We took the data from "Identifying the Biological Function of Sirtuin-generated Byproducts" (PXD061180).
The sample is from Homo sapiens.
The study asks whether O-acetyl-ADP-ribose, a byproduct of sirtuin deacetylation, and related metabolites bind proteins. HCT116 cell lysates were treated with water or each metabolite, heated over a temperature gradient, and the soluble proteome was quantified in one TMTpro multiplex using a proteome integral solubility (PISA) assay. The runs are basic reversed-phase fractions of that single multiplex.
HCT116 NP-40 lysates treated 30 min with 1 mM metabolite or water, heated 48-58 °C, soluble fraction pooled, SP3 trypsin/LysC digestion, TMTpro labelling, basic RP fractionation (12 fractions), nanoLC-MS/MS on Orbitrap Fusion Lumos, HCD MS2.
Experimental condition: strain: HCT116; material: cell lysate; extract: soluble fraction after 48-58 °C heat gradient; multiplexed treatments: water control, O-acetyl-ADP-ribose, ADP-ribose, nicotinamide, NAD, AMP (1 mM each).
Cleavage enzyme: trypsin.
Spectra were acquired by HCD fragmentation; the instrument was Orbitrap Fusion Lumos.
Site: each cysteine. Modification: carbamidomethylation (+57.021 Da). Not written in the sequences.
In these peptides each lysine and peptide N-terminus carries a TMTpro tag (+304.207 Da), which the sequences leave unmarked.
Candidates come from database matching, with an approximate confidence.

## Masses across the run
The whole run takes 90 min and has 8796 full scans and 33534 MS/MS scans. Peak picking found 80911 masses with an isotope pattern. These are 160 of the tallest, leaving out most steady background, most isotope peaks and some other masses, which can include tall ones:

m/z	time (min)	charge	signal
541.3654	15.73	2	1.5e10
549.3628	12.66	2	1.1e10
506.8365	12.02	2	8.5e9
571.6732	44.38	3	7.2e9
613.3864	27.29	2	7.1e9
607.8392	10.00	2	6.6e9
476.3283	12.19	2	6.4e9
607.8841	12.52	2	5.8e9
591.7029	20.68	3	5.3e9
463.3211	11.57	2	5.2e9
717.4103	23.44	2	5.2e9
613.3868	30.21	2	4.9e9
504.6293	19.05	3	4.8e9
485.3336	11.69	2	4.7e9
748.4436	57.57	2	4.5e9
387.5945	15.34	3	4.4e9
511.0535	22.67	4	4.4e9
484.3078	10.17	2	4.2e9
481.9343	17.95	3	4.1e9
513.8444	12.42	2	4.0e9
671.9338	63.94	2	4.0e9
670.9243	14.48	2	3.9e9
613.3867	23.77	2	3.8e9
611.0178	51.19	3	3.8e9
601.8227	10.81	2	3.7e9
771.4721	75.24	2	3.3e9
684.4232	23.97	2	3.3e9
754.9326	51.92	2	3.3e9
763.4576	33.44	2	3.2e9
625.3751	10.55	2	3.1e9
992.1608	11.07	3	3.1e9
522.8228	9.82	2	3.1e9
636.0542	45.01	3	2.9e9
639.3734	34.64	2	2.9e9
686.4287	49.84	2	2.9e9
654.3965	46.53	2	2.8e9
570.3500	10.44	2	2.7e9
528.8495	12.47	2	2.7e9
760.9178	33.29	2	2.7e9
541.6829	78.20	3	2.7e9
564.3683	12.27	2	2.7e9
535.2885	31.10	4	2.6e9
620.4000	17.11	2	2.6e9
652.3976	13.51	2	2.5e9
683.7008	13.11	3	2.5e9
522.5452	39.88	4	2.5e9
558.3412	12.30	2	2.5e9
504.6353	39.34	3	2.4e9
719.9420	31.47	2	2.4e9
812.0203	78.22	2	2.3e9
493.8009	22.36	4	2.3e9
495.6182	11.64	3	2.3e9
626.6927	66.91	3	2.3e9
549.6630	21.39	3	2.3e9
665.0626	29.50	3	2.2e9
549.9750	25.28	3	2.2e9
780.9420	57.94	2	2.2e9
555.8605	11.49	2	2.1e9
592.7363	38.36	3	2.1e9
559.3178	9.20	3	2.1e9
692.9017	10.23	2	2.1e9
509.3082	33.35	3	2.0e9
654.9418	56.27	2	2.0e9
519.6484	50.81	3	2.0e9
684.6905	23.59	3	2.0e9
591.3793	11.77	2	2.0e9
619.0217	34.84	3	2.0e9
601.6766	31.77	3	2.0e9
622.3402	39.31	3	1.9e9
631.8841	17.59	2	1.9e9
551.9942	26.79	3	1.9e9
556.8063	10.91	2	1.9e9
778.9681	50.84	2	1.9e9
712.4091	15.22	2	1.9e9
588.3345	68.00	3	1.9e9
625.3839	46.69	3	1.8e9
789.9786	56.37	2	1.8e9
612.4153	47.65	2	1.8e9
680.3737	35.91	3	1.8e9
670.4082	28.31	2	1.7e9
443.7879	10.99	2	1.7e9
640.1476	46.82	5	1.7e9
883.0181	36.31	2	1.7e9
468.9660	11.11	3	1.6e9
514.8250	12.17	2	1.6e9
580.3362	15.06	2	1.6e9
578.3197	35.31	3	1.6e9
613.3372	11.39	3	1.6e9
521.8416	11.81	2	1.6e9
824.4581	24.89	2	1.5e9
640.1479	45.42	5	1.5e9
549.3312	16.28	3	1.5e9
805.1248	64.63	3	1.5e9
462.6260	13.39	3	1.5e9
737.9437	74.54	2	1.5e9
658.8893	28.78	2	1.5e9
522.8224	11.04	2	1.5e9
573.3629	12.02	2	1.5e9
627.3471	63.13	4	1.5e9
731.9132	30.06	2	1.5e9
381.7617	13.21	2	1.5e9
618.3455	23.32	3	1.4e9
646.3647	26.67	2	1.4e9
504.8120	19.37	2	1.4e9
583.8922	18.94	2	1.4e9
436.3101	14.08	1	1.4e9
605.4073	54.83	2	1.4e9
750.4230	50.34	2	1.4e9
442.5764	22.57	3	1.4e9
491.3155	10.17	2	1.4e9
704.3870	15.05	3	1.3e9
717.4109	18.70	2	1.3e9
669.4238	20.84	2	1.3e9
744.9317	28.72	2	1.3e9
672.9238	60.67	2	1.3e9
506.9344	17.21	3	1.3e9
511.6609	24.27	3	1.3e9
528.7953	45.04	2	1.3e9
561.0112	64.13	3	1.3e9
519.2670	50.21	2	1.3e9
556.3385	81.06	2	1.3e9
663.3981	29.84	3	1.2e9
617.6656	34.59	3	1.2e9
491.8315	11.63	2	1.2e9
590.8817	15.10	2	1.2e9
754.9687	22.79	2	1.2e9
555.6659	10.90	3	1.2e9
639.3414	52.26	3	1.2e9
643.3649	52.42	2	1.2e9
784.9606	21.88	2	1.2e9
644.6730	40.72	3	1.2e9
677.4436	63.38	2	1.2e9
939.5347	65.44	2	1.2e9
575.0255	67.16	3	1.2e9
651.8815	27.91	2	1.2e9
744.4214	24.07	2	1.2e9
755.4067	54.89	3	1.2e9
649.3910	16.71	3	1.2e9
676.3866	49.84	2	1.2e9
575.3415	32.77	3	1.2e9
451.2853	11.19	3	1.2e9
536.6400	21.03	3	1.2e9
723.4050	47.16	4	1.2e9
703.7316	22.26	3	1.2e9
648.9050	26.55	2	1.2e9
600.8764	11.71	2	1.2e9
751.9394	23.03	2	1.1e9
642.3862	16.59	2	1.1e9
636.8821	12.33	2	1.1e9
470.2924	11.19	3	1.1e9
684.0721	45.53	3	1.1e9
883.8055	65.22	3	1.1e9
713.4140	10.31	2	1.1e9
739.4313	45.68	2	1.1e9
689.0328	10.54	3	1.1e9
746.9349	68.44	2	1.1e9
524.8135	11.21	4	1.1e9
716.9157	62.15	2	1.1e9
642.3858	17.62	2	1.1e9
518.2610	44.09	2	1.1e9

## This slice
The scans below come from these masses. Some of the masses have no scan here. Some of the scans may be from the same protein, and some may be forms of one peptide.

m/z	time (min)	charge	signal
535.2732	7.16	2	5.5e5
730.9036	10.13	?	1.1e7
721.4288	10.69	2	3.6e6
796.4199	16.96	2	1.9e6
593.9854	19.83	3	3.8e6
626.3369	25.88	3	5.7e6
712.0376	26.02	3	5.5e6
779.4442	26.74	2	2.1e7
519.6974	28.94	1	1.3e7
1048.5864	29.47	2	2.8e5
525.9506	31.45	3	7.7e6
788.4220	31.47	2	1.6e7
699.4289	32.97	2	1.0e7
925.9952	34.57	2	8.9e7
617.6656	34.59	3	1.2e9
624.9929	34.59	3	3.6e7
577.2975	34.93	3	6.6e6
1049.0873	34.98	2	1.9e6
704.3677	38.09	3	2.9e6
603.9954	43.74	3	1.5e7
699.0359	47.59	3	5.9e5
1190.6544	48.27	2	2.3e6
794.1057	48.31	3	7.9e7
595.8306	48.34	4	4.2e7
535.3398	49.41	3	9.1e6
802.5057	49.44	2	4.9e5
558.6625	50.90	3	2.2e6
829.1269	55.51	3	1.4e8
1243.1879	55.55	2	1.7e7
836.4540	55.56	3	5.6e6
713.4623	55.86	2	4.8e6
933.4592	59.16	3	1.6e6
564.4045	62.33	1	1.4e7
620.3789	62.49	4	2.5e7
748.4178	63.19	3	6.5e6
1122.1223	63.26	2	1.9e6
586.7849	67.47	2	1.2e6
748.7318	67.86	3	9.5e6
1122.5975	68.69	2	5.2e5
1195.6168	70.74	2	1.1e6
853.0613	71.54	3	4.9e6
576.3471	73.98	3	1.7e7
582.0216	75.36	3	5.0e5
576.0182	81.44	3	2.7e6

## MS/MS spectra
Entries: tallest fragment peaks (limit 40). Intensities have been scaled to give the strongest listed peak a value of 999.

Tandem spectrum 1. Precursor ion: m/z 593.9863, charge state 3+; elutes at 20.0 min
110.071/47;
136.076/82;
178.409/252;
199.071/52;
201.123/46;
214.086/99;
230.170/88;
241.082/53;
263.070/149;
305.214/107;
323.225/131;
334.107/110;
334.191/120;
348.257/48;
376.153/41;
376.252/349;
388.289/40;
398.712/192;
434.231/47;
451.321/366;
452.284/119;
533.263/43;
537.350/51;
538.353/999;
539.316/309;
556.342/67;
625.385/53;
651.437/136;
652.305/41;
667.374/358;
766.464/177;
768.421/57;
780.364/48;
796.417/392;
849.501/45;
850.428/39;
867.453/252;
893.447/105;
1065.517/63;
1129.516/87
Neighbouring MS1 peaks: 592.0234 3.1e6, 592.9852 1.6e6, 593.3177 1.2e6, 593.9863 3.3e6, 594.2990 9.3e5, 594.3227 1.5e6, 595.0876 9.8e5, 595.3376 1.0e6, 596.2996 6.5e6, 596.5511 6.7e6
Fragment annotation: 136.076: Y immonium, 201.123: internal IS, 263.070: internal M(ox)D, 305.214: cleaved tag, 334.107: internal AM(ox)D, 348.257: a1, 376.153: internal M(ox)DI, 376.252: b1, 451.321: y1, 538.353: y2, 539.316: b2, 651.437: y3, 667.374: b3, 766.464: y4, 768.421: a4, 796.417: b4, 849.501: y5-CH4SO, 850.428: b5-NH3, 867.453: b5, 1065.517: b7-CH4SO, 1129.516: b7
Top candidate: AYQEAM(ox)DISK, probability 99%
Source protein: 14-3-3 protein sigma (SFN, P31947)

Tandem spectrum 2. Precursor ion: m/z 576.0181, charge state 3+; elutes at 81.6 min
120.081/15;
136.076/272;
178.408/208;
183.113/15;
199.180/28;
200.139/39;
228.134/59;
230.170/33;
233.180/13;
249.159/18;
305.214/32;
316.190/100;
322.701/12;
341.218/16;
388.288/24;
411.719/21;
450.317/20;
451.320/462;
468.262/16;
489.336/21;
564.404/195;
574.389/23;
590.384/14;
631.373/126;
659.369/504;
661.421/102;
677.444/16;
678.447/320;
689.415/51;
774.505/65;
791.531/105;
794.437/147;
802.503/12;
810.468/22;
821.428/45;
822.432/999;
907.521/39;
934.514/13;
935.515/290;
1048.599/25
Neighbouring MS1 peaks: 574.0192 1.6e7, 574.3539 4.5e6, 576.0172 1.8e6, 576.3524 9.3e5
Fragment annotation: 136.076: Y immonium, 200.139: internal IN-CO, 228.134: internal IN, 305.214: cleaved tag, 341.218: internal IIN, 451.320: y1, 564.404: y2, 631.373: a4, 659.369: b4, 661.421: y3-NH3, 678.447: y3, 774.505: y4-NH3, 791.531: y4, 794.437: a5, 822.432: b5, 907.521: a6, 935.515: b6, 1048.599: b7
Top candidate: SD(-h2o)GIYIINLK, probability 55% / S(-h2o)DGIYIINLK, probability 35% / none of these, probability 10%
Source protein: Small ribosomal subunit protein uS2 (RPSA, P08865) (or a close relative)

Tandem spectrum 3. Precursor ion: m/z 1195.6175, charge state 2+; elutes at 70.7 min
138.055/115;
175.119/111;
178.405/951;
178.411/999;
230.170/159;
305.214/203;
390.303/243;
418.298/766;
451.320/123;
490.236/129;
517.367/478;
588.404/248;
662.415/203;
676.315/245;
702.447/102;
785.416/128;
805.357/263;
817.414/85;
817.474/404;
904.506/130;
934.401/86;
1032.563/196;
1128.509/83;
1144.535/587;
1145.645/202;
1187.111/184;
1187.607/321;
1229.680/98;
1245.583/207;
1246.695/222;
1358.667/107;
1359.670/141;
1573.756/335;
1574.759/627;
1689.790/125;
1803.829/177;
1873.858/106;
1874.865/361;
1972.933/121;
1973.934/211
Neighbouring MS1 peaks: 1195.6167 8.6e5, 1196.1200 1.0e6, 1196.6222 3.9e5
Fragment annotation: 175.119: y1, 305.214: cleaved tag, 390.303: a1, 418.298: b1, 490.236: y4, 517.367: b2, 588.404: b3, 676.315: y5, 702.447: b4, 805.357: y6, 817.474: b5, 904.506: b6, 934.401: y7, 1032.563: b7, 1144.535: y9, 1145.645: b8, 1187.111: precursor-NH3²⁺, 1187.607: precursor-NH3²⁺ 13C, 1245.583: y10, 1246.695: b9, 1358.667: y11, 1359.670: y11 13C, 1573.756: y13, 1574.759: y13 13C, 1873.858: y16, 1972.933: y17, 1973.934: y17 13C
Top candidate: LVANDSQLTPLEEWSNNR, probability 99%
Source protein: Outer kinetochore KNL1 complex subunit KNL1 (KNL1, Q8NG31)

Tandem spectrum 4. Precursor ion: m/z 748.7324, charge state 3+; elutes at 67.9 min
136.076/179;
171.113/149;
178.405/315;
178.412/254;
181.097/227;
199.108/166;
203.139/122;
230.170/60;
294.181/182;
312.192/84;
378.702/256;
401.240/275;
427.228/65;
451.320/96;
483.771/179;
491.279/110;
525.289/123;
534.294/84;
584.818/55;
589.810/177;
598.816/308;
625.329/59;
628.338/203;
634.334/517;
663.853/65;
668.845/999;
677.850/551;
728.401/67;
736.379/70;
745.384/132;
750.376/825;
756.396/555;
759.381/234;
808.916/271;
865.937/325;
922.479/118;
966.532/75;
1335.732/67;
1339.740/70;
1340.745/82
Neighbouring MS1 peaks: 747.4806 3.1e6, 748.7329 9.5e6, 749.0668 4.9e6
Fragment annotation: 136.076: Y immonium, 171.113: internal PT-CO, 181.097: internal PT-H2O, 199.108: internal PT, 203.139: y2, 294.181: internal PLT-H2O, 312.192: internal PLT, 378.702: b4²⁺, 401.240: y4, 427.228: b5²⁺, 483.771: b6²⁺, 491.279: b2, 525.289: b7-H2O²⁺, 534.294: b7²⁺, 589.810: b8-H2O²⁺, 598.816: b8²⁺, 625.329: b9-H2O²⁺, 628.338: b3, 634.334: b9²⁺, 668.845: b10-H2O²⁺, 677.850: b10²⁺, 728.401: a4, 750.376: b11-H2O²⁺, 756.396: b4, 759.381: b11²⁺, 808.916: b12²⁺, 865.937: b13²⁺, 922.479: b14²⁺, 966.532: b6
Top candidate: ADHQPLTEASYVNLPTIA, probability 99%
Source protein: Small ribosomal subunit protein uS2 (RPSA, P08865) (or a close relative)

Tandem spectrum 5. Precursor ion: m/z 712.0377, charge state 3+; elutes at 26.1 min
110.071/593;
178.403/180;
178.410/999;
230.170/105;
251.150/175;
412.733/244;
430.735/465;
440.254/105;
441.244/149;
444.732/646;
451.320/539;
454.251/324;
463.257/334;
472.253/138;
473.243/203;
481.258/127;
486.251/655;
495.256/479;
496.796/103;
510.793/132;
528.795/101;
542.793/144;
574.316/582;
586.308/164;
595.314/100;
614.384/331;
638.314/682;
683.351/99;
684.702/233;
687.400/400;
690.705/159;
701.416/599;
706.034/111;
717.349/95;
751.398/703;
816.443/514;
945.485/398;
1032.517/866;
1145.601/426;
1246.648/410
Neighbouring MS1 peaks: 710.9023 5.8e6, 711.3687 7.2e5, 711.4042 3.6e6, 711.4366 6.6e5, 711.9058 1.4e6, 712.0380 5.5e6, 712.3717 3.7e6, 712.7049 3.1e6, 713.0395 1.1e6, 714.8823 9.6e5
Fragment annotation: 110.071: H immonium, 251.150: internal LH, 444.732: b5²⁺, 451.320: y1, 473.243: y5²⁺, 486.251: b6-H2O²⁺, 495.256: b6²⁺, 542.793: b7-H2O²⁺, 574.316: b3-CH4SO, 586.308: b8-H2O²⁺, 595.314: b8²⁺, 614.384: y2, 638.314: b3, 683.351: y9-H2O²⁺, 687.400: b4-CH4SO, 690.705: precursor-CH4SO³⁺, 701.416: y3, 706.034: precursor-H2O³⁺, 717.349: b10²⁺, 751.398: b4, 816.443: y4, 945.485: y5, 1032.517: y6, 1145.601: y7, 1246.648: y8
Top candidate: M(ox)ADLHTLSEDSYK, probability 99%
Source protein: 14-3-3 protein sigma (SFN, P31947)

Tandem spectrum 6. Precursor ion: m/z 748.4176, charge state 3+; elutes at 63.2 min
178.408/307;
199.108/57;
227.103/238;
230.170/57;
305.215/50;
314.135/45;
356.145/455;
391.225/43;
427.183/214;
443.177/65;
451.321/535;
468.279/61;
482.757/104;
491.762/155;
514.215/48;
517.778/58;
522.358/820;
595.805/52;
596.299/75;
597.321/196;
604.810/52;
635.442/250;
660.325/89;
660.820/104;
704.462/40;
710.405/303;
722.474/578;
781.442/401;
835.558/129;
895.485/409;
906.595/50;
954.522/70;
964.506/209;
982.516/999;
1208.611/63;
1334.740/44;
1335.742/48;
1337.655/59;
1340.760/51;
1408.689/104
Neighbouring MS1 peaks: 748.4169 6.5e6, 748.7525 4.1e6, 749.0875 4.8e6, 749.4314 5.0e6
Fragment annotation: 199.108: internal PE-CO, 227.103: internal PE, 305.215: cleaved tag, 314.135: internal SPE, 356.145: internal PEE, 427.183: internal PEEA, 443.177: internal SPEE, 451.321: y1, 468.279: b1, 522.358: y2, 597.321: b2, 635.442: y3, 704.462: y4-H2O, 710.405: b3, 722.474: y4, 781.442: b4, 835.558: y5, 895.485: b5, 906.595: y6, 954.522: a6, 964.506: b6-H2O, 982.516: b6, 1208.611: b8, 1337.655: b9, 1408.689: b10
Top candidate: YEIANSPEEAISLAK, probability 99%
Source protein: 14-3-3 protein sigma (SFN, P31947)

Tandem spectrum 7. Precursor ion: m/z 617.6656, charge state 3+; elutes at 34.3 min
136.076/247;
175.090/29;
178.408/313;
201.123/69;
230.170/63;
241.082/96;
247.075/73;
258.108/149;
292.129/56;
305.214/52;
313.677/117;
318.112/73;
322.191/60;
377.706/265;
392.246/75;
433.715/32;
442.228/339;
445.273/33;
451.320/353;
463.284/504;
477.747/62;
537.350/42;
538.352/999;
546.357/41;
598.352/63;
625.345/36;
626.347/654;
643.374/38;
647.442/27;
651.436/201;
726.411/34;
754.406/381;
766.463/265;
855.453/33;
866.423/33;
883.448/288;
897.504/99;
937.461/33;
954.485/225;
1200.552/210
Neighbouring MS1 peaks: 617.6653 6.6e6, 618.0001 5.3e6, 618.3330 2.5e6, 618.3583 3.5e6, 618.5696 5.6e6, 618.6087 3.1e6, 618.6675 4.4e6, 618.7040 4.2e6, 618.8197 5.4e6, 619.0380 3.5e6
Against scan 1, this peptide measures about 71.04 Da heavier. Shared peaks include that scan's y1, y2, y3 and y4. Moved by the same mass: scan 1's b7 to 1200.552 (b8 here).
Fragment annotation: 136.076: Y immonium, 201.123: internal IS, 247.075: internal MD, 258.108: internal QE, 292.129: internal YQ, 305.214: cleaved tag, 318.112: internal AMD, 392.246: b1, 445.273: b2-H2O, 451.320: y1, 463.284: b2, 538.352: y2, 598.352: a3, 626.347: b3, 651.436: y3, 726.411: a4, 754.406: b4, 766.463: y4, 855.453: a5, 866.423: b5-NH3, 883.448: b5, 897.504: y5, 937.461: b6-NH3, 954.485: b6, 1200.552: b8
Top candidate: SAYQEAMDISK, probability 99%
Source protein: 14-3-3 protein sigma (SFN, P31947)

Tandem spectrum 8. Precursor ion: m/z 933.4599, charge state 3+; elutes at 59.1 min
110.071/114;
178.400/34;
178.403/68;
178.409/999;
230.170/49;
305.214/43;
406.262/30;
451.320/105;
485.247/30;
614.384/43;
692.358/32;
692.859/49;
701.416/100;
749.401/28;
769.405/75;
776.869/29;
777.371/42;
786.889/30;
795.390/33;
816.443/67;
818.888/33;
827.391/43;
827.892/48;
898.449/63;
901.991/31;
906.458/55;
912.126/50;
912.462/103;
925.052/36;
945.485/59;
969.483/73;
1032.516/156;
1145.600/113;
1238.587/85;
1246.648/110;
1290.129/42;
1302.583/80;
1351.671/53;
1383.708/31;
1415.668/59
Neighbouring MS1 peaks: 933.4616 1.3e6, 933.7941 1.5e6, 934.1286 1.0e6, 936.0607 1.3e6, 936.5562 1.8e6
Relative to scan 5, this peptide measures about 664.27 Da heavier. Shared peaks include scan 5's y1, y2, y3, y4, y5, y6, y7 and y8. Shifted by that mass, divided by the ion's charge: scan 5's b3 to 1302.583 (b9 here), b4 to 1415.668 (b10 here), b5²⁺ to 776.869 (b11²⁺ here), b6²⁺ to 827.391 (b12²⁺ here).
Fragment annotation: 110.071: H immonium, 305.214: cleaved tag, 406.262: b1, 451.320: y1, 614.384: y2, 692.358: y9²⁺, 692.859: y9²⁺ 13C, 701.416: y3, 769.405: b4, 776.869: b11²⁺, 777.371: b11²⁺ 13C, 816.443: y4, 827.391: b12²⁺, 827.892: b12²⁺ 13C, 898.449: b5, 912.126: precursor-CH4SO³⁺, 912.462: precursor-CH4SO³⁺ 13C, 945.485: y5, 969.483: b6, 1032.516: y6, 1145.600: y7, 1238.587: b9-CH4SO, 1246.648: y8, 1302.583: b9, 1351.671: b10-CH4SO, 1383.708: y9, 1415.668: b10
Top candidate: TTFDEAM(ox)ADLHTLSEDSYK, probability 99%
Source protein: 14-3-3 protein sigma (SFN, P31947)

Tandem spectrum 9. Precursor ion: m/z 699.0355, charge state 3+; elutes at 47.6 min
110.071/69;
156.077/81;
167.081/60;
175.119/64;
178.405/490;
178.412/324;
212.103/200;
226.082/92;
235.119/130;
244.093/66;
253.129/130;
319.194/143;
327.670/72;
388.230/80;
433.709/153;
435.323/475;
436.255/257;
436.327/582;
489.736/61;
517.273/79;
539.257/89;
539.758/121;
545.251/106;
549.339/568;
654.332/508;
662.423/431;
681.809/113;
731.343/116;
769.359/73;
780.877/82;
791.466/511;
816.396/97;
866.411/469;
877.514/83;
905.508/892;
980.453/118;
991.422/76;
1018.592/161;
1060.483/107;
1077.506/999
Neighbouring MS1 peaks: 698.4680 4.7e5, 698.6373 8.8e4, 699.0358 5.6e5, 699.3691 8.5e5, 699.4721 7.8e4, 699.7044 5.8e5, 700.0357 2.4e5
Fragment annotation: 110.071: H immonium, 175.119: y1, 212.103: internal PN, 226.082: internal EN-H2O, 244.093: internal EN, 327.670: y5²⁺, 388.230: y3, 433.709: y7²⁺, 436.255: b1, 517.273: y4, 539.257: y9²⁺, 549.339: b2, 654.332: y5, 662.423: b3, 769.359: y6, 791.466: b4, 866.411: y7, 877.514: a5, 905.508: b5, 980.453: y8, 1018.592: b6, 1060.483: y9-NH3, 1077.506: y9
Top candidate: MILENIPNPDHEVNR, probability 99%
Source protein: N-alpha-acetyltransferase 35, NatC auxiliary subunit (NAA35, Q5VZE5)

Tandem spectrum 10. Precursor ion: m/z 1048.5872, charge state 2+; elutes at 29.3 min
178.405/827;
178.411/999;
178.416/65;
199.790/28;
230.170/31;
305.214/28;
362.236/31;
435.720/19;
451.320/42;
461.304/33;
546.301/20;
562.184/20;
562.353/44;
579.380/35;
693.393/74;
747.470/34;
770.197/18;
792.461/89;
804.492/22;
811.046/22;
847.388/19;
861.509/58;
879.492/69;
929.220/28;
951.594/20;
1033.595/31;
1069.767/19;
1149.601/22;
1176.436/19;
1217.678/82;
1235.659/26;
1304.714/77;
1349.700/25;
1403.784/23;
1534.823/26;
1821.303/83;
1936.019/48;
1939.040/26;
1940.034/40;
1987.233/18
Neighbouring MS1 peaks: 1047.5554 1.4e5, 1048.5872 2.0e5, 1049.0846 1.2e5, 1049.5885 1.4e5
Fragment annotation: 305.214: cleaved tag, 362.236: b1, 451.320: y1, 461.304: b2, 562.353: b3, 579.380: y2, 693.393: b4, 747.470: y4, 792.461: b5, 804.492: y5, 861.509: y6, 879.492: b6, 1033.595: y8, 1217.678: y10, 1235.659: b10, 1304.714: y11, 1349.700: b12, 1403.784: y12, 1534.823: y13
Top candidate: GVTMVSPSTAGGPAQK, probability 99%
Source protein: E3 ubiquitin-protein ligase SH3RF1 (SH3RF1, Q7Z6J0)

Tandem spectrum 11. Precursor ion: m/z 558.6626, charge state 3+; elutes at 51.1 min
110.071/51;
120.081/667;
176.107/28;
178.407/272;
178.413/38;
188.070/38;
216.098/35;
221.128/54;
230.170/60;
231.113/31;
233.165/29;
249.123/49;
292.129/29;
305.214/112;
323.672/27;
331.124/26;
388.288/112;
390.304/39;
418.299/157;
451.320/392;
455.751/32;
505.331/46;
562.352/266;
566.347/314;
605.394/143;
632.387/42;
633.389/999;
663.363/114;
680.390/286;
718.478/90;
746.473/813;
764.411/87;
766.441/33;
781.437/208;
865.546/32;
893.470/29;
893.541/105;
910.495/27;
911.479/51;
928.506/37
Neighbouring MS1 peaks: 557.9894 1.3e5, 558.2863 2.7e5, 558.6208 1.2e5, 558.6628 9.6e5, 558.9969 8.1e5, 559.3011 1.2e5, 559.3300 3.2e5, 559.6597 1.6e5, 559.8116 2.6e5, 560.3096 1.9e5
Fragment annotation: 120.081: F immonium, 216.098: internal TN, 221.128: internal FT-CO, 231.113: internal FT-H2O, 249.123: internal FT, 305.214: cleaved tag, 331.124: internal TND, 390.304: a1, 418.299: b1, 451.320: y1, 455.751: y5-H2O²⁺, 505.331: b2, 562.352: b3, 566.347: y2, 605.394: a4, 633.389: b4, 663.363: y3-NH3, 680.390: y3, 718.478: a5, 746.473: b5, 764.411: y4-NH3, 781.437: y4, 865.546: a6, 893.541: b6, 910.495: y5-H2O, 911.479: y5-NH3, 928.506: y5
Top candidate: ISGALFTNDK, probability 99%
Source protein: Structural maintenance of chromosomes flexible hinge domain-containing protein 1 (SMCHD1, A6NHR9)

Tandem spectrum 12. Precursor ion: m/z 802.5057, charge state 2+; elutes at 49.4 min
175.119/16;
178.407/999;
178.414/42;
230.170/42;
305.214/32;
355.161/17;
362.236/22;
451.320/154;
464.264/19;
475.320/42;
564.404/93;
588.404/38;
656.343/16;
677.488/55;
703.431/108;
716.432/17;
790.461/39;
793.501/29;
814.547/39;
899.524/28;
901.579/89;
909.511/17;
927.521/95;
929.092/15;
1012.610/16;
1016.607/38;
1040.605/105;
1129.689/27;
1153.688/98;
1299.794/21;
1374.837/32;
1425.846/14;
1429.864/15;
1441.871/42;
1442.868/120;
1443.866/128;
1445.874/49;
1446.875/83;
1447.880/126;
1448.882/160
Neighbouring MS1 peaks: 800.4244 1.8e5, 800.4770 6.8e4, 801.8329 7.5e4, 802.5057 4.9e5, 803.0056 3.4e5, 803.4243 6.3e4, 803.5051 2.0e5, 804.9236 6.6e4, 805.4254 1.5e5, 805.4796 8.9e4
Fragment annotation: 305.214: cleaved tag, 362.236: b1, 451.320: y1, 464.264: b6²⁺, 475.320: b2, 564.404: y2, 588.404: b3, 677.488: y3, 703.431: b4, 790.461: b5, 793.501: precursor-H2O²⁺, 814.547: y4, 899.524: a6, 901.579: y5, 909.511: b6-H2O, 927.521: b6, 1012.610: a7, 1016.607: y6, 1040.605: b7, 1129.689: y7, 1153.688: b8
Top candidate: GLLDSHLIK, probability 99%
Source protein: 14-3-3 protein sigma (SFN, P31947)

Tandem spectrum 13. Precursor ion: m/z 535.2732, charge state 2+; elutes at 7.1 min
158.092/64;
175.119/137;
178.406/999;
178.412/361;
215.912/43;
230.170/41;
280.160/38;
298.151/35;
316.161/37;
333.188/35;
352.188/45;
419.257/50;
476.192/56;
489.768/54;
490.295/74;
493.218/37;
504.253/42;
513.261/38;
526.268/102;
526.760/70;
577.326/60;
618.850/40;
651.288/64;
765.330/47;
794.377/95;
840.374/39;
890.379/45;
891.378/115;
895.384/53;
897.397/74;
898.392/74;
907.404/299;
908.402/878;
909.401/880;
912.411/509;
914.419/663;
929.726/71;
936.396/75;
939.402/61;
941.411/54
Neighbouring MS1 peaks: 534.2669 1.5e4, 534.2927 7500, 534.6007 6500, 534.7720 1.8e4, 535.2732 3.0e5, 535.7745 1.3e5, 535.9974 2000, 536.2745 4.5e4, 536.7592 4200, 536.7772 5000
Fragment annotation: 158.092: y1-NH3, 175.119: y1, 316.161: y3-NH3, 333.188: y3, 419.257: b1, 476.192: y4-NH3, 490.295: b2, 493.218: y4, 526.268: precursor-H2O²⁺, 526.760: precursor-NH3²⁺, 577.326: b3, 651.288: y6, 794.377: b5
Top candidate: NASCGTR, probability 90%
Source protein: Protein transport protein Sec61 subunit beta (SEC61B, P60468)

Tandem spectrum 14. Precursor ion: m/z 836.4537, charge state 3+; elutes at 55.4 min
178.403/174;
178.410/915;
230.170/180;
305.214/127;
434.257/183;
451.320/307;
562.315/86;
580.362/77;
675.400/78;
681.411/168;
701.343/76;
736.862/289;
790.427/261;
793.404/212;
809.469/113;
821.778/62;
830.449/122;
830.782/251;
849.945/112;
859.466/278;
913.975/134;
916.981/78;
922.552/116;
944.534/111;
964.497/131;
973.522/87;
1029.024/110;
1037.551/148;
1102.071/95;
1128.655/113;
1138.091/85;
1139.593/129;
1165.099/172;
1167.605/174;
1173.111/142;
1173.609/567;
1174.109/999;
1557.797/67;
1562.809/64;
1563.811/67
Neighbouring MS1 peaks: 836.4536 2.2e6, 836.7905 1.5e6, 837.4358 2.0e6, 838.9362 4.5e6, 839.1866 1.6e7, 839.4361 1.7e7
Fragment annotation: none
Top candidate: unidentified

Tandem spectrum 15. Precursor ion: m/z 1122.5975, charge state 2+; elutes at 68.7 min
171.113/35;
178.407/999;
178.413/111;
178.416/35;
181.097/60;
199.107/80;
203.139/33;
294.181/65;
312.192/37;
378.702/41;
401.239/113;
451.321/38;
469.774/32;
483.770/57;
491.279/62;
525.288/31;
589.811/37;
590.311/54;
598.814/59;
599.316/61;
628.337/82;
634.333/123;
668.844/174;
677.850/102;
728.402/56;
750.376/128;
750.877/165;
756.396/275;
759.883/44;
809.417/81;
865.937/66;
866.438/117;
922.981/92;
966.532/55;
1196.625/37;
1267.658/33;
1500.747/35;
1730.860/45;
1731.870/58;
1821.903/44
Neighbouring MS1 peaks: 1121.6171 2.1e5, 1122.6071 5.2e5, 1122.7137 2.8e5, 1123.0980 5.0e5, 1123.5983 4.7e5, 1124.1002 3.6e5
The same neutral mass as scan 4, in a different charge state. The peaks in common include scan 4's b3, b4, b6, b9²⁺, b10²⁺, b13²⁺, y2 and y4.
Fragment annotation: 203.139: y2, 294.181: internal PLT-H2O, 312.192: internal PLT, 401.239: y4, 491.279: b2, 628.337: b3, 634.333: b9²⁺, 668.844: b10-H2O²⁺, 677.850: b10²⁺, 728.402: a4, 750.376: b11-H2O²⁺, 750.877: b11-H2O²⁺ 13C, 756.396: b4, 865.937: b13²⁺, 866.438: b13²⁺ 13C, 966.532: b6, 1196.625: b8, 1267.658: b9, 1730.860: b13, 1731.870: b13 13C
Top candidate: ADHQPLTEASYVNLPTIA, probability 99%
Source protein: Small ribosomal subunit protein uS2 (RPSA, P08865) (or a close relative)

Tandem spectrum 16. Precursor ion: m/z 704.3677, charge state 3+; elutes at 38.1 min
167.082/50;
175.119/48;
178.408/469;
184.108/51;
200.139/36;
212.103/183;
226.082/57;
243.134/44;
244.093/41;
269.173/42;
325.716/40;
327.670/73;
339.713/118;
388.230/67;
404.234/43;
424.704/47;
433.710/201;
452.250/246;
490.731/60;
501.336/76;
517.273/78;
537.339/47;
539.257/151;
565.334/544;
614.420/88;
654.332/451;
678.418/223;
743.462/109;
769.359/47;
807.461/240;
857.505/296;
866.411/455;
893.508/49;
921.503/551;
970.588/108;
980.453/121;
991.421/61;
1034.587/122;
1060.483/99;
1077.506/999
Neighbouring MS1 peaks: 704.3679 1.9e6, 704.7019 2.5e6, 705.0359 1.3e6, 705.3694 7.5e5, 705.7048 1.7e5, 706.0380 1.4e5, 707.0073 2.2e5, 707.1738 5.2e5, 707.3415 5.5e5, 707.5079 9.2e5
Relative to scan 9, this peptide measures about 16.00 Da heavier. The peaks in common include scan 9's y5, y5²⁺, y6, y7, y7²⁺, y8, y9 and y9²⁺. Shifted by that mass: scan 9's b1 to 452.250, b2 to 565.334, b3 to 678.418, b4 to 807.461, b5 to 921.503.
Fragment annotation: 175.119: y1, 184.108: internal PN-CO, 212.103: internal PN, 226.082: internal EN-H2O, 243.134: internal LE, 244.093: internal EN, 327.670: y5²⁺, 388.230: y3, 424.704: y7-H2O²⁺, 433.710: y7²⁺, 452.250: b1, 490.731: y8²⁺, 501.336: b2-CH4SO, 517.273: y4, 537.339: a2, 539.257: y9²⁺, 565.334: b2, 614.420: b3-CH4SO, 654.332: y5, 678.418: b3, 743.462: b4-CH4SO, 769.359: y6, 807.461: b4, 857.505: b5-CH4SO, 866.411: y7, 893.508: a5, 921.503: b5, 970.588: b6-CH4SO, 980.453: y8, 1034.587: b6, 1060.483: y9-NH3, 1077.506: y9
Top candidate: M(ox)ILENIPNPDHEVNR, probability 99%
Source protein: N-alpha-acetyltransferase 35, NatC auxiliary subunit (NAA35, Q5VZE5)

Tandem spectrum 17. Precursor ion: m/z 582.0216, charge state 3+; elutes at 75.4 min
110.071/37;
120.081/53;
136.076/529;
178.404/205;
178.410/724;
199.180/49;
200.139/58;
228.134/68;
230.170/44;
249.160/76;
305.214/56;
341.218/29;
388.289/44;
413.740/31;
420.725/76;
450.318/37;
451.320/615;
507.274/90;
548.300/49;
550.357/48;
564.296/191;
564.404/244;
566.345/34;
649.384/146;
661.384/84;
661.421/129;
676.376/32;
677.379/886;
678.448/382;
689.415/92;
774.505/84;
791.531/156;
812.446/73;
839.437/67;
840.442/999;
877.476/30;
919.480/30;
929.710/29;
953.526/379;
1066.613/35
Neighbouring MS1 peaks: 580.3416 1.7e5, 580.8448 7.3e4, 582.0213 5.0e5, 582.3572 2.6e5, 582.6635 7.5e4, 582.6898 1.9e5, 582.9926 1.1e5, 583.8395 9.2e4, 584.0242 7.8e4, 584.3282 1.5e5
Fragment annotation: 136.076: Y immonium, 200.139: internal IN-CO, 228.134: internal IN, 305.214: cleaved tag, 341.218: internal IIN, 451.320: y1, 507.274: b2, 564.296: b3, 564.404: y2, 649.384: a4, 661.421: y3-NH3, 677.379: b4, 678.448: y3, 774.505: y4-NH3, 791.531: y4, 812.446: a5, 840.442: b5, 953.526: b6, 1066.613: b7
Top candidate: SDGIYIINLK, probability 99%
Source protein: Small ribosomal subunit protein uS2 (RPSA, P08865) (or a close relative)

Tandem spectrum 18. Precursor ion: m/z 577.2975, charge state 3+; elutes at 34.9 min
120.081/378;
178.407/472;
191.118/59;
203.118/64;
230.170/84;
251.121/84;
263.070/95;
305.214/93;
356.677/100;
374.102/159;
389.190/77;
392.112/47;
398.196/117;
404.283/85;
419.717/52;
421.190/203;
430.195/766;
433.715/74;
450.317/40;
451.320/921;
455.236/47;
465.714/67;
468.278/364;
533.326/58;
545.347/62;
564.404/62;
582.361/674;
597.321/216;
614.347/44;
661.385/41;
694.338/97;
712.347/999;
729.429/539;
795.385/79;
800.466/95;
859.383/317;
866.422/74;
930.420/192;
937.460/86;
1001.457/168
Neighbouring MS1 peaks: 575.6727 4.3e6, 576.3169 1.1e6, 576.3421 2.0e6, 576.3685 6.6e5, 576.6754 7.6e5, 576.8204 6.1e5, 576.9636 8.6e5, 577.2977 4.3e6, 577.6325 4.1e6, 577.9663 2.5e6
Fragment annotation: 120.081: F immonium, 263.070: internal DM(ox), 305.214: cleaved tag, 374.102: internal EDM(ox)-H2O, 392.112: internal EDM(ox), 421.190: internal AAFM, 451.320: y1, 468.278: b1, 582.361: y2, 597.321: b2, 694.338: b3-H2O, 712.347: b3, 729.429: y3, 795.385: b4-CH4SO, 800.466: y4, 859.383: b4, 866.422: b5-CH4SO, 930.420: b5, 937.460: b6-CH4SO, 1001.457: b6
Top candidate: YEDM(ox)AAFMK, probability 99%
Source protein: 14-3-3 protein sigma (SFN, P31947)

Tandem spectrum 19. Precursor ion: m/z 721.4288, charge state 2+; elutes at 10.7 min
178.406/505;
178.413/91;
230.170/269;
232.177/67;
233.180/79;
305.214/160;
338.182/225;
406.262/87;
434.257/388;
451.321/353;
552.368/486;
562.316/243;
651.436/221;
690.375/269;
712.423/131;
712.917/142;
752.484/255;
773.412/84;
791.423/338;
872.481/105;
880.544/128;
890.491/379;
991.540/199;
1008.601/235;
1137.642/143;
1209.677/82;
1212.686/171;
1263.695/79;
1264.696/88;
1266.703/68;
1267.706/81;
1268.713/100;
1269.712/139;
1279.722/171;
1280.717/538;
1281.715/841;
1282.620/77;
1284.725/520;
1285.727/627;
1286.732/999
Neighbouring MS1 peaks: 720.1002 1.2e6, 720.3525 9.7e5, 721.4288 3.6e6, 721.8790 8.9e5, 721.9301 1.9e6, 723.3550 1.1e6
Fragment annotation: 305.214: cleaved tag, 406.262: a1, 434.257: b1, 451.321: y1, 552.368: y2, 562.316: b2, 651.436: y3, 690.375: b3, 712.423: precursor-H2O²⁺, 712.917: precursor-NH3²⁺, 752.484: y4, 773.412: b4-H2O, 791.423: b4, 872.481: b5-H2O, 880.544: y5, 890.491: b5, 991.540: b6, 1008.601: y6
Top candidate: EQQTVTK, probability 99%
Source protein: Uveal autoantigen with coiled-coil domains and ankyrin repeats (UACA, Q9BZF9)

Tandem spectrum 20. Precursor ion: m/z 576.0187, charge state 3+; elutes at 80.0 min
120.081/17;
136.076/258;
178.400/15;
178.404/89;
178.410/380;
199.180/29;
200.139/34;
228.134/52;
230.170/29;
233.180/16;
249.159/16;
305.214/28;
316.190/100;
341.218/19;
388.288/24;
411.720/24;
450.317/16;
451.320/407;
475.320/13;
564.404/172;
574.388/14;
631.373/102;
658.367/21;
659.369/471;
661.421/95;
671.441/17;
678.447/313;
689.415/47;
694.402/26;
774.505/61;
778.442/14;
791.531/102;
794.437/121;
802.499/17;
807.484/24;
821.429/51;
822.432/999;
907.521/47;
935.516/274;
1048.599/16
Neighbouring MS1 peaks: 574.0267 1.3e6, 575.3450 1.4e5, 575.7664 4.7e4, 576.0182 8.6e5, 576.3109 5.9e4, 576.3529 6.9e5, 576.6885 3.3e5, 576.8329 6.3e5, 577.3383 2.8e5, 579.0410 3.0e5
Relative to scan 17, the neutral mass is about 18.01 Da lighter. The peaks in common include that scan's y1, y2, y3 and y4. Moved by the same mass: that scan's b4 to 659.369, b5 to 822.432, b6 to 935.516, b7 to 1048.599.
Fragment annotation: 136.076: Y immonium, 200.139: internal IN-CO, 228.134: internal IN, 305.214: cleaved tag, 341.218: internal IIN, 451.320: y1, 564.404: y2, 631.373: a4, 659.369: b4, 661.421: y3-NH3, 678.447: y3, 774.505: y4-NH3, 791.531: y4, 794.437: a5, 822.432: b5, 907.521: a6, 935.516: b6, 1048.599: b7
Top candidate: SD(-h2o)GIYIINLK, probability 55% / S(-h2o)DGIYIINLK, probability 35%
Source protein: Small ribosomal subunit protein uS2 (RPSA, P08865) (or a close relative)

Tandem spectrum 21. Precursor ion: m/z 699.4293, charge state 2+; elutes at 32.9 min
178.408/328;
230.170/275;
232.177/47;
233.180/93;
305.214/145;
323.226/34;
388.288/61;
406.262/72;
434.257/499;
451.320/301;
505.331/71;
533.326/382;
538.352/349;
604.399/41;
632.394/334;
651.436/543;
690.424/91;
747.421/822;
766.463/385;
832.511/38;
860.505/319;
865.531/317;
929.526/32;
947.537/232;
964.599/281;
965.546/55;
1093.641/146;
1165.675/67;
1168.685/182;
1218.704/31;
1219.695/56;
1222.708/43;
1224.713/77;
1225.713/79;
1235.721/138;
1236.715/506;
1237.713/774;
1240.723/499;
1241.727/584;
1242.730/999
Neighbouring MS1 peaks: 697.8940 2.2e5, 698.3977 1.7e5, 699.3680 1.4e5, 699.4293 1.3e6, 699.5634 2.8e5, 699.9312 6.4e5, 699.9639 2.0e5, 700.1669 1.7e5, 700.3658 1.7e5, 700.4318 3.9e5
Fragment annotation: 305.214: cleaved tag, 406.262: a1, 434.257: b1, 451.320: y1, 505.331: a2, 533.326: b2, 538.352: y2, 604.399: a3, 632.394: b3, 651.436: y3, 690.424: precursor-H2O²⁺, 747.421: b4, 766.463: y4, 832.511: a5, 860.505: b5, 865.531: y5, 929.526: b6-H2O, 947.537: b6, 964.599: y6
Top candidate: EVVDLSK, probability 99%
Source protein: Uveal autoantigen with coiled-coil domains and ankyrin repeats (UACA, Q9BZF9)

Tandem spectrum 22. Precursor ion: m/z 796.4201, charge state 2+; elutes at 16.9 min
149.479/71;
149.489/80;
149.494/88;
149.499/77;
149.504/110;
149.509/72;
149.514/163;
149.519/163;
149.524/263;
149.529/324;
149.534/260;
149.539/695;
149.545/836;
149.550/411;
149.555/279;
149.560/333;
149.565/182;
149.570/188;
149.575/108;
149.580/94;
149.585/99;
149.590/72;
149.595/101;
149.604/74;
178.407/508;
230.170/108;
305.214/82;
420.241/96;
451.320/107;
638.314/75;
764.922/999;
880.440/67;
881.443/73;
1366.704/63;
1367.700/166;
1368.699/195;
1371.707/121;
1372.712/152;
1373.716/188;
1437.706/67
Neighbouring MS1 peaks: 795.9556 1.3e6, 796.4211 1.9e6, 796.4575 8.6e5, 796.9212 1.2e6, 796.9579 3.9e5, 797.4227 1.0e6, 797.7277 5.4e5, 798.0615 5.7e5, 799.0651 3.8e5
Fragment annotation: 305.214: cleaved tag, 420.241: b1, 451.320: y1, 638.314: b3, 880.440: b5, 881.443: b5 13C
Top candidate: DSMIENM(ox)K, probability 90%
Source protein: General vesicular transport factor p115 (USO1, O60763)

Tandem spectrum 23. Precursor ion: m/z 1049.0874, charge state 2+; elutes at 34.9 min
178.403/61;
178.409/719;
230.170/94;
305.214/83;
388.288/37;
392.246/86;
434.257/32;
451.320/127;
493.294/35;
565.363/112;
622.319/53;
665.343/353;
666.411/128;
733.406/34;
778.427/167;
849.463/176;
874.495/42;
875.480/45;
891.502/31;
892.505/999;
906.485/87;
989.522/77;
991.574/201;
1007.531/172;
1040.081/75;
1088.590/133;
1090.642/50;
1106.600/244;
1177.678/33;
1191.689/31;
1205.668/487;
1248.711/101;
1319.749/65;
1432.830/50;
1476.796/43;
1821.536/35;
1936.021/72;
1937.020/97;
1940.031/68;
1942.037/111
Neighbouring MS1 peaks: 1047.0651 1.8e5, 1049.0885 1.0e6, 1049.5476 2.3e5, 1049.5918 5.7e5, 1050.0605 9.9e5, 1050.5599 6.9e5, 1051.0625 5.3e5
Fragment annotation: 305.214: cleaved tag, 392.246: b1, 451.320: y1, 493.294: b2, 565.363: y2, 665.343: b4, 666.411: y3, 778.427: b5, 849.463: b6, 874.495: y5-H2O, 875.480: y5-NH3, 892.505: y5, 906.485: b7, 989.522: b8-H2O, 991.574: y6, 1007.531: b8, 1040.081: precursor-H2O²⁺, 1088.590: b9-H2O, 1090.642: y7, 1106.600: b9, 1177.678: a10, 1191.689: y8, 1205.668: b10, 1248.711: y9, 1319.749: y10, 1432.830: y11
Top candidate: STGDIAGTVVPETNK, probability 99%
Source protein: Tight junction protein 2 (TJP2, Q9UDY2)

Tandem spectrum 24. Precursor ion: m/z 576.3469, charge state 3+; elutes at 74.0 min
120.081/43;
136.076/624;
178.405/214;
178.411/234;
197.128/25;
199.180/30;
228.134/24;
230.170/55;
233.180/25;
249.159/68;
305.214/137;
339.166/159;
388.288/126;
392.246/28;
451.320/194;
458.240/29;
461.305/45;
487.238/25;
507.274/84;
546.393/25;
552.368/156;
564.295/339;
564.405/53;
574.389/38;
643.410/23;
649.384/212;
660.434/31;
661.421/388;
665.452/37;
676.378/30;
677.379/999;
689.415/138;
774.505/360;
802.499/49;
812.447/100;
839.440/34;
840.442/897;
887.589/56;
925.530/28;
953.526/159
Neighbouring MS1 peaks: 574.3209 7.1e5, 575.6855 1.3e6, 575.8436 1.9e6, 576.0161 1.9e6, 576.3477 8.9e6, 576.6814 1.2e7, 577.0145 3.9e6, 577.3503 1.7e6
Relative to scan 17, this peptide measures about 17.02 Da lighter. Shared peaks include scan 17's b2, b3, b4, b5, b6, y1 and y2. Moved by the same mass: that scan's y3 to 661.421, y4 to 774.505.
Fragment annotation: 136.076: Y immonium, 305.214: cleaved tag, 392.246: b1, 451.320: y1, 507.274: b2, 546.393: y2-H2O, 564.295: b3, 564.405: y2, 643.410: y3-H2O, 649.384: a4, 661.421: y3, 677.379: b4, 774.505: y4, 812.447: a5, 840.442: b5, 887.589: y5, 925.530: a6, 953.526: b6
Top candidate: SDGIYIIN(-nh3)LK, probability 75% / none of these, probability 25%
Source protein: Small ribosomal subunit protein uS2 (RPSA, P08865) (or a close relative), if the peptide is right

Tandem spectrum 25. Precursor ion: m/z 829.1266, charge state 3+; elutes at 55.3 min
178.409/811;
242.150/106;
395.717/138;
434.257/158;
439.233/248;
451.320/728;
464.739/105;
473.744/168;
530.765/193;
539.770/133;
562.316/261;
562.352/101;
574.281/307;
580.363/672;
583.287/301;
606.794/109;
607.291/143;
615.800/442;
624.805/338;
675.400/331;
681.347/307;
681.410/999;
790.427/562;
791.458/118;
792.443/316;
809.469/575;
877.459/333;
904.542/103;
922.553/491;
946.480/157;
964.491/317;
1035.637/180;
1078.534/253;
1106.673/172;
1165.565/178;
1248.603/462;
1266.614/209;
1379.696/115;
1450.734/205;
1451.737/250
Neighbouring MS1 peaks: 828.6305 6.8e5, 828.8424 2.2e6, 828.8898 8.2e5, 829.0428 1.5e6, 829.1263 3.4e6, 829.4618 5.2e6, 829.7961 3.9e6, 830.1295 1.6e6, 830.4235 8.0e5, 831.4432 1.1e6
Fragment annotation: 242.150: internal QL, 434.257: b1, 451.320: y1, 562.316: b2, 562.352: y2-H2O, 580.363: y2, 675.400: b3, 681.410: y3, 790.427: b4, 791.458: y4-H2O, 792.443: y4-NH3, 809.469: y4, 877.459: b5, 904.542: y5-H2O, 922.553: y5, 946.480: b6-H2O, 964.491: b6, 1035.637: y6, 1078.534: b7, 1106.673: y7, 1165.565: b8, 1248.603: b9-H2O, 1266.614: b9, 1379.696: b10, 1450.734: b11, 1451.737: b11 13C
Top candidate: EQLDSSNSTIAILQTEK, probability 99%
Source protein: General vesicular transport factor p115 (USO1, O60763)

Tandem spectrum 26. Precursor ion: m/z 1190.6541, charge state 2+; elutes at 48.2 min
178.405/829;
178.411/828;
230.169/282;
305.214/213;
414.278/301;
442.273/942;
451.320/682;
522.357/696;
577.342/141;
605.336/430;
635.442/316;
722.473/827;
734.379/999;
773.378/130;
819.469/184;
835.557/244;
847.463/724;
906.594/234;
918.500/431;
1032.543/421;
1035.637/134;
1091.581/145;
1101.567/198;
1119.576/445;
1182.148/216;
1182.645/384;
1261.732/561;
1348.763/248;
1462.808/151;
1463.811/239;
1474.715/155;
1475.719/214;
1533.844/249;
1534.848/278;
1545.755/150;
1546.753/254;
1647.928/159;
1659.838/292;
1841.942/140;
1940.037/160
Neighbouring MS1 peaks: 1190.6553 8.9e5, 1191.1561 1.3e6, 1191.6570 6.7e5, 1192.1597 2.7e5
Compared with scan 6, this peptide measures about 137.06 Da heavier. The peaks in common include scan 6's y1, y2, y3, y4, y5 and y6. Shifted by that mass: scan 6's b1 to 605.336 (b2 here), b2 to 734.379 (b3 here), b3 to 847.463 (b4 here), b4 to 918.500 (b5 here), b5 to 1032.543 (b6 here).
Fragment annotation: 305.214: cleaved tag, 414.278: a1, 442.273: b1, 451.320: y1, 522.357: y2, 577.342: a2, 605.336: b2, 635.442: y3, 722.473: y4, 734.379: b3, 773.378: b11²⁺, 819.469: a4, 835.557: y5, 847.463: b4, 906.594: y6, 918.500: b5, 1032.543: b6, 1035.637: y7, 1091.581: a7, 1101.567: b7-H2O, 1119.576: b7, 1182.148: precursor-NH3²⁺, 1182.645: precursor-NH3²⁺ 13C, 1261.732: y9, 1348.763: y10, 1462.808: y11, 1463.811: y11 13C, 1474.715: b10, 1475.719: b10 13C, 1533.844: y12, 1534.848: y12 13C, 1545.755: b11, 1546.753: b11 13C
Top candidate: HYEIANSPEEAISLAK, probability 99%
Source protein: 14-3-3 protein sigma (SFN, P31947)

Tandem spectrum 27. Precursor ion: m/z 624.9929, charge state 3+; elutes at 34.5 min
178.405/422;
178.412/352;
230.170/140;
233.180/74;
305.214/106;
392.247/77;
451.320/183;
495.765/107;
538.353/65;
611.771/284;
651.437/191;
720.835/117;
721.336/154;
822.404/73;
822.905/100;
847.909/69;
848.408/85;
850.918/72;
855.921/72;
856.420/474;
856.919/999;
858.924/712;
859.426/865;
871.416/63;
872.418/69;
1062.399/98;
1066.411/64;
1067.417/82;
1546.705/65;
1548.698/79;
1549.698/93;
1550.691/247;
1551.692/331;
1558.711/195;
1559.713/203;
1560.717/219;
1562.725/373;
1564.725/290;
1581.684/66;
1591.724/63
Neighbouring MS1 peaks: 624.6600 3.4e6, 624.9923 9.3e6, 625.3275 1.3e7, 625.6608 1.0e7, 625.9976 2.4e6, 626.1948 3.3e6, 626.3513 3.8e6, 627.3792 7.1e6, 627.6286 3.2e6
Fragment annotation: 305.214: cleaved tag, 392.247: b1, 451.320: y1, 495.765: y6²⁺, 538.353: y2, 651.437: y3
Top candidate: SAYQEAMDISK with a sodium ion in place of a proton (+21.982 Da); the site is not settled, probability 40% / none of these, probability 60%
Source protein: 14-3-3 protein sigma (SFN, P31947), if the peptide is right

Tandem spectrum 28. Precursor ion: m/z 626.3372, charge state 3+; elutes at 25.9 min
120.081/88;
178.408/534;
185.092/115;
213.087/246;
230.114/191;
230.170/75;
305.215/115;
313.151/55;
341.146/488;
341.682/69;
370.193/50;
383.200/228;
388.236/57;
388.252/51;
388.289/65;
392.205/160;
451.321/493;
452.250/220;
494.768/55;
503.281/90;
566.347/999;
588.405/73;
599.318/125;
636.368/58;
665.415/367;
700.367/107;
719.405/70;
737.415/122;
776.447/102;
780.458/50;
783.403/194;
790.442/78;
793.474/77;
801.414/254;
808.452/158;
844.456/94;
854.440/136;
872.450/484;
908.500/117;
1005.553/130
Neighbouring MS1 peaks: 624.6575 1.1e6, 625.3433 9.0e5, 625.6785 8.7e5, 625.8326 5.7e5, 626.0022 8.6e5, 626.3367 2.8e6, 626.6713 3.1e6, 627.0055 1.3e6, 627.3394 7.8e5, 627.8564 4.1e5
Fragment annotation: 120.081: F immonium, 185.092: internal PD-CO, 213.087: internal PD, 305.215: cleaved tag, 341.146: internal PDQ, 388.236: y4-H2O²⁺, 451.321: y1, 452.250: b1, 494.768: y6-NH3²⁺, 503.281: y6²⁺, 566.347: y2, 599.318: b2, 636.368: b3-CH4SO, 665.415: y3, 700.367: b3, 737.415: b4-CH4SO, 776.447: y4-NH3, 783.403: b4-H2O, 793.474: y4, 801.414: b4, 808.452: b5-CH4SO, 844.456: a5, 854.440: b5-H2O, 872.450: b5, 908.500: y5, 1005.553: y6
Top candidate: M(ox)FTTAPDQVDK, probability 99%
Source protein: Ceruloplasmin (CP, P00450)

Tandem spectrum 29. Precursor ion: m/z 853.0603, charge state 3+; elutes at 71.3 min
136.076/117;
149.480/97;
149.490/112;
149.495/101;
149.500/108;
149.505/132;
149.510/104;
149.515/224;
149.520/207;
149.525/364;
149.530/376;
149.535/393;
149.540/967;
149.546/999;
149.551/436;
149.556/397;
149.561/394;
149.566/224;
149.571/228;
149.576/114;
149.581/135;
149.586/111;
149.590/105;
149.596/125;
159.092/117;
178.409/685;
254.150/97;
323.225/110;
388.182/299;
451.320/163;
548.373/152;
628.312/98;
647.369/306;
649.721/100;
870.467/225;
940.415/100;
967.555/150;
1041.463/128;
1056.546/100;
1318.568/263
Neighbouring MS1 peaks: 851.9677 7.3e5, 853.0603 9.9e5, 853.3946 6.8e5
Fragment annotation: none
Top candidate: not identified

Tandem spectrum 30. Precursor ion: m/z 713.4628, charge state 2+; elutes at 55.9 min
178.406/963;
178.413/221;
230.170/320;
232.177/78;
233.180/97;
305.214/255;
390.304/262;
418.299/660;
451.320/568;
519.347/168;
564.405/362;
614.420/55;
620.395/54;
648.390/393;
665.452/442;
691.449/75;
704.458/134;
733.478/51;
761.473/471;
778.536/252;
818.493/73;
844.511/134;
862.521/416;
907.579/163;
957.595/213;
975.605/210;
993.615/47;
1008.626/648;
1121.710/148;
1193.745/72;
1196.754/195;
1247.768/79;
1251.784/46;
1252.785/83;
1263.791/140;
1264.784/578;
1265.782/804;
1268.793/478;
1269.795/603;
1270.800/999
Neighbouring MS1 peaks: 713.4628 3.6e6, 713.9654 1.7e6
Fragment annotation: 305.214: cleaved tag, 390.304: a1, 418.299: b1, 451.320: y1, 519.347: b2, 564.405: y2, 620.395: a3, 648.390: b3, 665.452: y3, 704.458: precursor-H2O²⁺, 733.478: a4, 761.473: b4, 778.536: y4, 844.511: b5-H2O, 862.521: b5, 907.579: y5, 957.595: b6-H2O, 975.605: b6, 1008.626: y6
Top candidate: ITELTLK, probability 99%
Source protein: Uveal autoantigen with coiled-coil domains and ankyrin repeats (UACA, Q9BZF9)

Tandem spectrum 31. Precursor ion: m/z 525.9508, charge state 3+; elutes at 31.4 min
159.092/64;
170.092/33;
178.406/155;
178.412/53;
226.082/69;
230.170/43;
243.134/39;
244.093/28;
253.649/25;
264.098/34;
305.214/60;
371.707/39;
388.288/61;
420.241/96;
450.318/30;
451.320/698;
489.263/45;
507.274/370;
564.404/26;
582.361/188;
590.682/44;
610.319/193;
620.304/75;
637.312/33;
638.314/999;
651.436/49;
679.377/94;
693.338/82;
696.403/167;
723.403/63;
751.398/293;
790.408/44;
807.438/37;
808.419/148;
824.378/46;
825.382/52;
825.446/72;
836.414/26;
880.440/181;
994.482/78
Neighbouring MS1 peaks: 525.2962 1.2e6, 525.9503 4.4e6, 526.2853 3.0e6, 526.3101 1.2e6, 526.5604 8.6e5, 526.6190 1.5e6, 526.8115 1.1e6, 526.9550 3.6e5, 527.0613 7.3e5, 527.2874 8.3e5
Relative to scan 22, this peptide measures about 16.00 Da lighter. Recurring here: scan 22's b1, b3, b5 and y1.
Fragment annotation: 226.082: internal EN-H2O, 243.134: internal IE, 244.093: internal EN, 305.214: cleaved tag, 420.241: b1, 451.320: y1, 489.263: b2-H2O, 507.274: b2, 582.361: y2, 610.319: a3, 620.304: b3-H2O, 638.314: b3, 679.377: y3-NH3, 696.403: y3, 723.403: a4, 751.398: b4, 807.438: y4-H2O, 808.419: y4-NH3, 825.446: y4, 880.440: b5, 994.482: b6
Top candidate: DSMIENMK, probability 99%
Source protein: General vesicular transport factor p115 (USO1, O60763)

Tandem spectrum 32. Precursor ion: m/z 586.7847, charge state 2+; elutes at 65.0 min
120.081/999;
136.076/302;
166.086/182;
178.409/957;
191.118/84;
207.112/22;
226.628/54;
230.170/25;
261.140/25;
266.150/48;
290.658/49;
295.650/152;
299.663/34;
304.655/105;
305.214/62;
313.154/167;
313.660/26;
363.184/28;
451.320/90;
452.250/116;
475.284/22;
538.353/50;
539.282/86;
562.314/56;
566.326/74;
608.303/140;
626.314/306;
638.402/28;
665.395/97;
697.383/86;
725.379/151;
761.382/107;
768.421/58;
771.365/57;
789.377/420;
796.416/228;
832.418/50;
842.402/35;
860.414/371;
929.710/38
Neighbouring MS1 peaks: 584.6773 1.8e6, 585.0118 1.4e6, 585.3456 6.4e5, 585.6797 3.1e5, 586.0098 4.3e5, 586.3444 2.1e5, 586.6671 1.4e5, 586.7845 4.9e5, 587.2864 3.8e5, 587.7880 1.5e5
Fragment annotation: 120.081: F immonium, 136.076: Y immonium, 166.086: y1, 305.214: cleaved tag, 313.154: y2, 452.250: b1, 475.284: b2-CH4SO, 539.282: b2, 562.314: b3-CH4SO, 608.303: b3-H2O, 626.314: b3, 725.379: b4-CH4SO, 761.382: a4, 771.365: b4-H2O, 789.377: b4, 796.416: b5-CH4SO, 832.418: a5, 842.402: b5-H2O, 860.414: b5
Top candidate: M(ox)SSYAFF, probability 99%
Source protein: High mobility group protein B1 (HMGB1, P09429) (or a close relative)

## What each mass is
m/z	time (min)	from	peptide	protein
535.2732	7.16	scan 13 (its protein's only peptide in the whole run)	NASCGTR	SEC61B (rests on one peptide)
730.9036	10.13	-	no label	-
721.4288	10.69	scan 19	EQQTVTK	UACA
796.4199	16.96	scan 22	DSMIENM(ox)K	USO1
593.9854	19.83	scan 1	AYQEAM(ox)DISK	SFN
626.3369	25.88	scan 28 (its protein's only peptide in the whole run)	M(ox)FTTAPDQVDK	CP (rests on one peptide)
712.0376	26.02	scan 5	M(ox)ADLHTLSEDSYK	SFN
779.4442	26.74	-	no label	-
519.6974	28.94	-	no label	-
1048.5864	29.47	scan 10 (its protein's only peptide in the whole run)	GVTMVSPSTAGGPAQK	SH3RF1 (rests on one peptide)
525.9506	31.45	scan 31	DSMIENMK	USO1
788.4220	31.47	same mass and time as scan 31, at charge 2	DSMIENMK	USO1
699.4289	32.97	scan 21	EVVDLSK	UACA
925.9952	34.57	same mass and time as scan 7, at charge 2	SAYQEAMDISK	SFN
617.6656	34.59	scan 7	SAYQEAMDISK	SFN
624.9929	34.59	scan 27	SAYQEAMDISK plus a sodium ion in place of a proton (+21.982 Da), site not determined (only a guess)	SFN, if the peptide is right
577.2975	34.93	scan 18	YEDM(ox)AAFMK	SFN
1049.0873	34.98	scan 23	STGDIAGTVVPETNK	TJP2
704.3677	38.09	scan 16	M(ox)ILENIPNPDHEVNR	NAA35
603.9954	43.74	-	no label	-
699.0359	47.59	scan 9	MILENIPNPDHEVNR	NAA35
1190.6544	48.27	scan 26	HYEIANSPEEAISLAK	SFN
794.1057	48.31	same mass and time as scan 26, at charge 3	HYEIANSPEEAISLAK	SFN
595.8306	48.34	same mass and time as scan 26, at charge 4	HYEIANSPEEAISLAK	SFN
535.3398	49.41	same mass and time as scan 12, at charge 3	GLLDSHLIK	SFN
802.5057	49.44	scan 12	GLLDSHLIK	SFN
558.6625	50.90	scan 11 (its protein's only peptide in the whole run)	ISGALFTNDK	SMCHD1 (rests on one peptide)
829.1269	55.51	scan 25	EQLDSSNSTIAILQTEK	USO1
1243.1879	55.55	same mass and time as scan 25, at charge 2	EQLDSSNSTIAILQTEK	USO1
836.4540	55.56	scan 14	no label	-
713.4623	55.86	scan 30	ITELTLK	UACA
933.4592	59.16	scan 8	TTFDEAM(ox)ADLHTLSEDSYK	SFN
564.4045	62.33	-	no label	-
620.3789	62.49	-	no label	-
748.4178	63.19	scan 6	YEIANSPEEAISLAK	SFN
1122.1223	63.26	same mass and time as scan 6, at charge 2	YEIANSPEEAISLAK	SFN
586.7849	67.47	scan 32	M(ox)SSYAFF	HMGB1 (or a close relative)
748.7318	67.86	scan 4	ADHQPLTEASYVNLPTIA	RPSA (or a close relative)
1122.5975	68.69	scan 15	ADHQPLTEASYVNLPTIA	RPSA (or a close relative)
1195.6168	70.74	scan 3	LVANDSQLTPLEEWSNNR	KNL1
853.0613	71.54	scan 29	no label	-
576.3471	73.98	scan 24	SDGIYIIN(-nh3)LK (uncertain)	RPSA (or a close relative), if the peptide is right
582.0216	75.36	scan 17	SDGIYIINLK	RPSA (or a close relative)
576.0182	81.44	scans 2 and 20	SD(-h2o)GIYIINLK (site uncertain)	RPSA (or a close relative)

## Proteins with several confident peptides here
- Scans 1, 5, 6, 7, 8, 12, 18 and 26: 8 peptides of 14-3-3 protein sigma (SFN, P31947). These scans cover residues 19-27, 101-109, 149-159 and 180-214 of its 248 residues. Scan 27 may belong here too.
- Scans 2, 4, 15, 17 and 20: 2 peptides of Small ribosomal subunit protein uS2 (RPSA, P08865). These scans cover residues 43-52 and 129-146 of its 295 residues. Each could also come from a close relative. Scan 24 may belong here too.
- Scans 19, 21 and 30: 3 peptides of Uveal autoantigen with coiled-coil domains and ankyrin repeats (UACA, Q9BZF9). These scans cover residues 705-711, 1145-1151 and 1222-1228 of its 1416 residues.
- Scans 22, 25 and 31: 2 peptides of General vesicular transport factor p115 (USO1, O60763). These scans cover residues 757-764 and 876-892 of its 962 residues.